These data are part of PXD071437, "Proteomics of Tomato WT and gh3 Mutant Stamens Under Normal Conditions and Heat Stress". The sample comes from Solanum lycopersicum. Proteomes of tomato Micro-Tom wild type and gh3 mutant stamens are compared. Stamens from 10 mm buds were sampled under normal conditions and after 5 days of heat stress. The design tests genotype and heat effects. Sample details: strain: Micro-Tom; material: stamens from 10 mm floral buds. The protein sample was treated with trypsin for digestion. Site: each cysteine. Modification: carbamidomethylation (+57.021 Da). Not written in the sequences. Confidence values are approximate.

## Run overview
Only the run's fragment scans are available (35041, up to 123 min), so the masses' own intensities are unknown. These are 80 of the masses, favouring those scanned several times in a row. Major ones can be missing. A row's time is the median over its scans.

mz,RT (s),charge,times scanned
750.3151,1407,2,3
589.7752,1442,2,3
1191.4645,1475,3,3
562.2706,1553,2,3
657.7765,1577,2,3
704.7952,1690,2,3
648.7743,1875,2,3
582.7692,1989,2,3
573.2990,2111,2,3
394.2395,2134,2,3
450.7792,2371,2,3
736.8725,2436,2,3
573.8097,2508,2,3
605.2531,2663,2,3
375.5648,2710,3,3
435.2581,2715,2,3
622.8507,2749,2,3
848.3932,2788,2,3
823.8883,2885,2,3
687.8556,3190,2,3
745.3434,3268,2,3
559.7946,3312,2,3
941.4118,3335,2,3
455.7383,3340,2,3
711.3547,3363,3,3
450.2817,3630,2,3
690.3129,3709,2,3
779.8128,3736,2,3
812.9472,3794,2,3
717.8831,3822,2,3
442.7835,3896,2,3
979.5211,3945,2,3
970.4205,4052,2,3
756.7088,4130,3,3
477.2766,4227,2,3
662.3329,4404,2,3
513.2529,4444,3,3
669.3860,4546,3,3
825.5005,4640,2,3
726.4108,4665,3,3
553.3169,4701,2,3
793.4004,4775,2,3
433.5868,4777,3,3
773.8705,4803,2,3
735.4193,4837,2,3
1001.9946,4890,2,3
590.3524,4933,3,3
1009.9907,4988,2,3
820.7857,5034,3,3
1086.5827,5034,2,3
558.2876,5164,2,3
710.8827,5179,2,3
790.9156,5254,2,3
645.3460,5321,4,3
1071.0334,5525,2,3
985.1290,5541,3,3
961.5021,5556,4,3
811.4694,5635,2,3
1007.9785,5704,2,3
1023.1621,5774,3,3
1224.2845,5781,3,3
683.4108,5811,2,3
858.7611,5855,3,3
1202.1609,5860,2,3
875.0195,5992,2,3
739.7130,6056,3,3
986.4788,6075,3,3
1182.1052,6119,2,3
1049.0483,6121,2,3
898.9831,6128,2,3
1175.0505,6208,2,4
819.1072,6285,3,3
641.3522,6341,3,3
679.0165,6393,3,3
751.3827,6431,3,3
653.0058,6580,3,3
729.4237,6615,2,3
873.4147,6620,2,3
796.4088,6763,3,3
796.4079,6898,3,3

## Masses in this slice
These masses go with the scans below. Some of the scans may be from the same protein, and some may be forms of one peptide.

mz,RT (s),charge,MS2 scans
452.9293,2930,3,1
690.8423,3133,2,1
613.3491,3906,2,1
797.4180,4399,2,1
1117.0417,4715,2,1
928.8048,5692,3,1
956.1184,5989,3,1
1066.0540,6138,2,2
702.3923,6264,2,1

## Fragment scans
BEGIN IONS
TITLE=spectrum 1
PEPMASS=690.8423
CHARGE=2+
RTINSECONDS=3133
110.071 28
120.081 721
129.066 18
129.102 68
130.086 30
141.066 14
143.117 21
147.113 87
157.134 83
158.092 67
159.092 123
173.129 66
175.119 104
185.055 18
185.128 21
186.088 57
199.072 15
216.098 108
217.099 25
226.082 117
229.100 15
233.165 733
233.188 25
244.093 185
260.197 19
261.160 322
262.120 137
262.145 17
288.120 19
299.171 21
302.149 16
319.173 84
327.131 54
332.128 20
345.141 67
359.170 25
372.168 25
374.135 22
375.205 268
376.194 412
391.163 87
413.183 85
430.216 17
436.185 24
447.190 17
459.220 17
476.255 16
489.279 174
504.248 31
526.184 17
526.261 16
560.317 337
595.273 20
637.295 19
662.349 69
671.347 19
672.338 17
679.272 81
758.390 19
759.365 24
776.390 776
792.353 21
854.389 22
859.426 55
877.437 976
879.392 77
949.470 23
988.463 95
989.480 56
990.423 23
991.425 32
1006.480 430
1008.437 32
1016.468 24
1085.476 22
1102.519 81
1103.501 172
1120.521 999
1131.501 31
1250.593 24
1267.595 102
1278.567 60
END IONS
Best hit: LFNETSEALGGSR [99%]
Marked peaks: y1 (175.119); y3 (319.173); y4 (376.194); y5 (489.279); y6 (560.317); y8 (776.390); y9 (877.437); y10 (1006.480); y11 (1120.521); y12 (1267.595); b2 (261.160); b3 (375.205); b4 (504.248); y1-NH3 (158.092); y3-NH3 (302.149); y4-NH3 (359.170); y7-H2O (671.347); y7-NH3 (672.338); y8-NH3 (759.365); y9-H2O (859.426); y9-H2O²⁺ (430.216); y11-NH3 (1103.501); b9-NH3 (988.463); a2 (233.165); internal-AL-CO (157.134); internal-AL (185.128); internal-NE-CO (216.098); internal-NE-H2O (226.082); internal-NE (244.093); internal-FN (262.120); internal-SEA (288.120); internal-ALGG (299.171); internal-NET-H2O (327.131); internal-NET (345.141); internal-FNE (391.163); immonium F (120.081); internal-NE-CO M+1 (217.099)
Another precursor seems to contribute: NAWESLGADCEK, charge 2, m/z 690.30; its peaks: y1 (147.113); b2 (186.088); b3 (372.168); y3 (436.185); y6 (679.272); y7 (792.353); y8 (879.392); y9 (1008.437)

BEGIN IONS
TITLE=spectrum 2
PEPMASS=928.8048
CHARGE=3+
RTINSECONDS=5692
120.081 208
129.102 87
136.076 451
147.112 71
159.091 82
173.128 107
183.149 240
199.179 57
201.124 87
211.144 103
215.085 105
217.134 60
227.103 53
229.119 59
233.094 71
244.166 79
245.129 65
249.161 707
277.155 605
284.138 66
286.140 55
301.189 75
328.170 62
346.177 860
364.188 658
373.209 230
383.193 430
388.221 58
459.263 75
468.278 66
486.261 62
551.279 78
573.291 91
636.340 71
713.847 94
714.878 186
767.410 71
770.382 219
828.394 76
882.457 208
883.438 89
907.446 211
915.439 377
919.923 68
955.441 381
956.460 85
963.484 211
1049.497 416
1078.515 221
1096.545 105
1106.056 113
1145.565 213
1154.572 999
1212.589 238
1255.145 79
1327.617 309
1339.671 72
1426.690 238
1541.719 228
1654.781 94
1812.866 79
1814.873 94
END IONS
Best hit: LYSLPLGDLGTLDVDEKGEAFYSGPK [99%]
Marked peaks: y1 (147.112); y2 (244.166); y3 (301.189); y4 (388.221); y5 (551.279); y9 (955.441); y11 (1212.589); y12 (1327.617); y13 (1426.690); y13²⁺ (713.847); y14 (1541.719); y15 (1654.781); y17 (1812.866); y18²⁺ (963.484); y20²⁺ (1049.497); y21²⁺ (1106.056); y22²⁺ (1154.572); b2 (277.155); b3 (364.188); y1-H2O (129.102); y22-H2O²⁺ (1145.565); b3-H2O (346.177); b4-H2O (459.263); a2 (249.161); internal-SL-CO (173.128); internal-LP-CO (183.149); internal-SL (201.124); internal-LP (211.144); internal-DL (229.119); internal-LGD (286.140); internal-PLGD (383.193); immonium F (120.081); immonium Y (136.076)

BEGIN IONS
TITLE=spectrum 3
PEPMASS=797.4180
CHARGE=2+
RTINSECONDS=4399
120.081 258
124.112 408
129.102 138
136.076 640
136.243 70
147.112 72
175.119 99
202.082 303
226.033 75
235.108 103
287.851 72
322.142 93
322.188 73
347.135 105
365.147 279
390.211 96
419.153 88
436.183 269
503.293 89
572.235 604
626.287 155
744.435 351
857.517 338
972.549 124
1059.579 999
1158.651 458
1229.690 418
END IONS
Best hit: NSYAVSDLGLAITNR [99%]
Marked peaks: y1 (175.119); y3 (390.211); y4 (503.293); y7 (744.435); y8 (857.517); y9 (972.549); y10 (1059.579); y11 (1158.651); y12 (1229.690); b2 (202.082); b3 (365.147); b4 (436.183); b3-H2O (347.135); b4-NH3 (419.153); internal-YA (235.108); internal-SYA (322.142); immonium Y (136.076)

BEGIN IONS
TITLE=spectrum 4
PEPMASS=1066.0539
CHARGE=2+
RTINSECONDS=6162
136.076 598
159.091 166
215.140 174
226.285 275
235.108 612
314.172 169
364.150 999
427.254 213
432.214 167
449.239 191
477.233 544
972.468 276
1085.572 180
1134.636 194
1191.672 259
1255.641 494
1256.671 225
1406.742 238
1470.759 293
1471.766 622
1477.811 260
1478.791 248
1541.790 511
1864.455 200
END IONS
Best hit: YAEILASQGLLTTAM[Oxidation]EYLK [90%]
Marked peaks: y8 (972.468); y9 (1085.572); y11 (1255.641); y13 (1470.759); y14 (1541.790); b2 (235.108); b3 (364.150); b4 (477.233); y10-CH4SO (1134.636); a4 (449.239); internal-LT (215.140); internal-AEI (314.172); internal-AEIL (427.254); immonium Y (136.076)

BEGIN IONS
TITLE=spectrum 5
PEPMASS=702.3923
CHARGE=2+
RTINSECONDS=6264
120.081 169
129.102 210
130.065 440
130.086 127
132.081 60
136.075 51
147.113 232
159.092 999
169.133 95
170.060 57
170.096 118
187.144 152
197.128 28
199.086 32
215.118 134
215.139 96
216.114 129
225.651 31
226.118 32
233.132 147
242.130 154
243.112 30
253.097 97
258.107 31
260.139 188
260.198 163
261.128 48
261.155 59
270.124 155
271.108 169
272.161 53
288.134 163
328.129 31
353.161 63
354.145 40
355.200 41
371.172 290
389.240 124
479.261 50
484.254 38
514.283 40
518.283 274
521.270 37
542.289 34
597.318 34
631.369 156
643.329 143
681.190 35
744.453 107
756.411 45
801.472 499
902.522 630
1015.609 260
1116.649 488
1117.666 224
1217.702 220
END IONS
Best hit: WTTLTGLIEELK [99%]
Marked peaks: y1 (147.113); y2 (260.198); y3 (389.240); y4 (518.283); y5 (631.369); y6 (744.453); y7 (801.472); y8 (902.522); y9 (1015.609); y10 (1116.649); y11 (1217.702); b2 (288.134); y1-H2O (129.102); y1-NH3 (130.086); b2-H2O (270.124); b3-H2O (371.172); b4-H2O (484.254); a2 (260.139); internal-TL-CO (187.144); internal-TL-H2O (197.128); internal-TL (215.139); internal-LTG (272.161); immonium W (159.092)

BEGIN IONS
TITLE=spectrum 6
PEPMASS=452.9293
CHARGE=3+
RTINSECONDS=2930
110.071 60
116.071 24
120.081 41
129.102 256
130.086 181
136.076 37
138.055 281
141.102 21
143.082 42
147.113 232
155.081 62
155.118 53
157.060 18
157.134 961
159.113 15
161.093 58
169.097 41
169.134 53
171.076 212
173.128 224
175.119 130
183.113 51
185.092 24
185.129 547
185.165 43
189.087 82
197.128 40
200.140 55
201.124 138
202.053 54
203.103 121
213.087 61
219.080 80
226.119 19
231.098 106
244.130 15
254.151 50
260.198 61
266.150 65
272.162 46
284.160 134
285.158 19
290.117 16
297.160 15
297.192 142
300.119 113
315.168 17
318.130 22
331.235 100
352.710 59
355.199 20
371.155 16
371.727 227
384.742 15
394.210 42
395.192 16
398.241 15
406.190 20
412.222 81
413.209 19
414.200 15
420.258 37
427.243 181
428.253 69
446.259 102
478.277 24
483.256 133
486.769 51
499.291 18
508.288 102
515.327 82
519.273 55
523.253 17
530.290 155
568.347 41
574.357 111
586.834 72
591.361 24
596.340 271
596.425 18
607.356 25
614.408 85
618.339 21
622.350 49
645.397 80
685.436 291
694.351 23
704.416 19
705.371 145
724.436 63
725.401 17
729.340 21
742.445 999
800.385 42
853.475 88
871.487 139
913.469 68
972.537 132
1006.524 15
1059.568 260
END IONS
Best hit: IALSTEPAKDALK [99%]
Marked peaks: y1 (147.113); y2 (260.198); y3 (331.235); y4 (446.259); y5 (574.357); y6 (645.397); y7 (742.445); y7²⁺ (371.727); y8 (871.487); y9 (972.537); y9²⁺ (486.769); y10 (1059.568); y10²⁺ (530.290); y11²⁺ (586.834); y12²⁺ (622.350); b2 (185.129); y1-H2O (129.102); y1-NH3 (130.086); y4-H2O (428.253); y7-H2O (724.436); y8-H2O (853.475); y8-H2O²⁺ (427.243); a2 (157.134); internal-PA-CO (141.102); internal-ST-CO (161.093); internal-PA (169.097); internal-ST-H2O (171.076); internal-LS-CO (173.128); internal-LS-H2O (183.113); internal-ST (189.087); internal-AK (200.140); internal-LS (201.124); internal-TE-CO (203.103); internal-TE-H2O (213.087); internal-TE (231.098); internal-KD (244.130); internal-ALS-H2O (254.151); internal-ALS (272.162); internal-PAK (297.192); internal-STE-H2O (300.119); internal-AKD (315.168); internal-STE (318.130); internal-PAKD (412.222); internal-PAKDA (483.256); internal-PAKDAL (596.340)

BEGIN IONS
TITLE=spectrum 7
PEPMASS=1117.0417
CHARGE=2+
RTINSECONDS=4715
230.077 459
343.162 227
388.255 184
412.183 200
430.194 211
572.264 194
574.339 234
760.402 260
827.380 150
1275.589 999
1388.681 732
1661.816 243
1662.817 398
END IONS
Best hit: NDLSAASSVLGQNTDADWLQK [90%]
Marked peaks: y3 (388.255); y4 (574.339); y6 (760.402); y11 (1275.589); y12 (1388.681); y15 (1661.816); b2 (230.077); b3 (343.162); b4 (430.194); b6 (572.264); b4-H2O (412.183); y15 M+1 (1662.817)

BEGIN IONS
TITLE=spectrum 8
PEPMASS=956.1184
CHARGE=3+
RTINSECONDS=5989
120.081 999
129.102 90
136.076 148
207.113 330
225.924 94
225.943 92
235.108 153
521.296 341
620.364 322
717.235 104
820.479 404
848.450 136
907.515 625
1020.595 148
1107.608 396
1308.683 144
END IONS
Best hit: FSGSDEEKSEIDSFNSSLSSLVSSVTK [90%]
Marked peaks: y5 (521.296); y6 (620.364); y8 (820.479); y9 (907.515); y10 (1020.595); y11 (1107.608); y13 (1308.683); b2 (235.108); y1-H2O (129.102); a2 (207.113); immonium F (120.081)

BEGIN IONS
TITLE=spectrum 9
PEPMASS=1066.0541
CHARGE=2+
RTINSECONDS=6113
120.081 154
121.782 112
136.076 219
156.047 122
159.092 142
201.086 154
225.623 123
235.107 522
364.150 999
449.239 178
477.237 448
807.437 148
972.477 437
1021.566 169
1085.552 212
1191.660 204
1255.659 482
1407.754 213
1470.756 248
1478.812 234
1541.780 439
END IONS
Same precursor as scan 4. Recurring here: scan 4's b2, b3, b4, y8, y9, y11, y13 and y14.
Best hit: YAEILASQGLLTTAM[Oxidation]EYLK [90%]
Marked peaks: y8 (972.477); y9 (1085.552); y11 (1255.659); y13 (1470.756); y14 (1541.780); b2 (235.107); b3 (364.150); b4 (477.237); y11-CH4SO (1191.660); a4 (449.239); internal-AE (201.086); immonium Y (136.076)

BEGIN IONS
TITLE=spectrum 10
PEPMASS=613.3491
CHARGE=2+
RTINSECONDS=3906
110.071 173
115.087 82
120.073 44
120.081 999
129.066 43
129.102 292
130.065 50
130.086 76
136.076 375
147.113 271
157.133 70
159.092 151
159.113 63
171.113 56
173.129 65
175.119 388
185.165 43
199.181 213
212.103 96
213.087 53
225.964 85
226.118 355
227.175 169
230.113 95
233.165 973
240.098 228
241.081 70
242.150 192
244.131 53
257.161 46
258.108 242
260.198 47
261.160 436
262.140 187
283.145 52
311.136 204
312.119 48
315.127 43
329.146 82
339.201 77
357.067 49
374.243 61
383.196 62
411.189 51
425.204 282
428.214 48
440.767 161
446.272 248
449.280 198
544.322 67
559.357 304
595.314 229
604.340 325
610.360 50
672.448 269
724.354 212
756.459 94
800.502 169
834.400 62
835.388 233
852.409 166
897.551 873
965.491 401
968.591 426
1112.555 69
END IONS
Best hit: QEAPQIISALR [99%]
Marked peaks: y1 (175.119); y4 (446.272); y5 (559.357); y7 (800.502); y8 (897.551); y8²⁺ (449.280); y9 (968.591); b2 (258.108); b3 (329.146); y8-NH3²⁺ (440.767); b2-H2O (240.098); b2-NH3 (241.081); b3-H2O (311.136); b3-NH3 (312.119); a2 (230.113); precursor-H2O²⁺ (604.340); internal-PQI (339.201); internal-PQIISA (610.360)

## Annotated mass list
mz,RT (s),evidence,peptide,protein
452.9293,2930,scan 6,IALSTEPAKDALK,Uncharacterized protein (A0A3Q7EJU7)
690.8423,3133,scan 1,LFNETSEALGGSR,Uncharacterized protein (A0A3Q7EJU7)
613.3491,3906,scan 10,QEAPQIISALR,Tudor domain-containing protein (A0A3Q7IRZ0)
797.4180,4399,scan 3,NSYAVSDLGLAITNR,Tudor domain-containing protein (A0A3Q7IRZ0)
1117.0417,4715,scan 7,NDLSAASSVLGQNTDADWLQK,Maintenance of Photosystem II under High light 2 C-terminal domain-containing protein (A0A3Q7J366)
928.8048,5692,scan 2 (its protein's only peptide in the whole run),LYSLPLGDLGTLDVDEKGEAFYSGPK,CCS (rests on one peptide)
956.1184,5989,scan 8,FSGSDEEKSEIDSFNSSLSSLVSSVTK,Maintenance of Photosystem II under High light 2 C-terminal domain-containing protein (A0A3Q7J366)
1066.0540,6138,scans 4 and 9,YAEILASQGLLTTAM[Oxidation]EYLK,Uncharacterized protein (A0A3Q7EJU7)
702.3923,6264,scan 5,WTTLTGLIEELK,Maintenance of Photosystem II under High light 2 C-terminal domain-containing protein (A0A3Q7J366)

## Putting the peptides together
- Scans 1, 4, 6 and 9: 3 peptides of Uncharacterized protein (LOC101261454, A0A3Q7EJU7). These scans cover residues 739-757, 775-787 and 1028-1040 of its 1124 residues.
- Scans 3 and 10: 2 peptides of Tudor domain-containing protein (LOC101266989, A0A3Q7IRZ0). These scans cover residues 341-351 and 1049-1063 of its 1659 residues.
- Scans 5, 7 and 8: 3 peptides of Maintenance of Photosystem II under High light 2 C-terminal domain-containing protein (A0A3Q7J366). These scans cover residues 122-142, 150-176 and 196-207 of its 209 residues.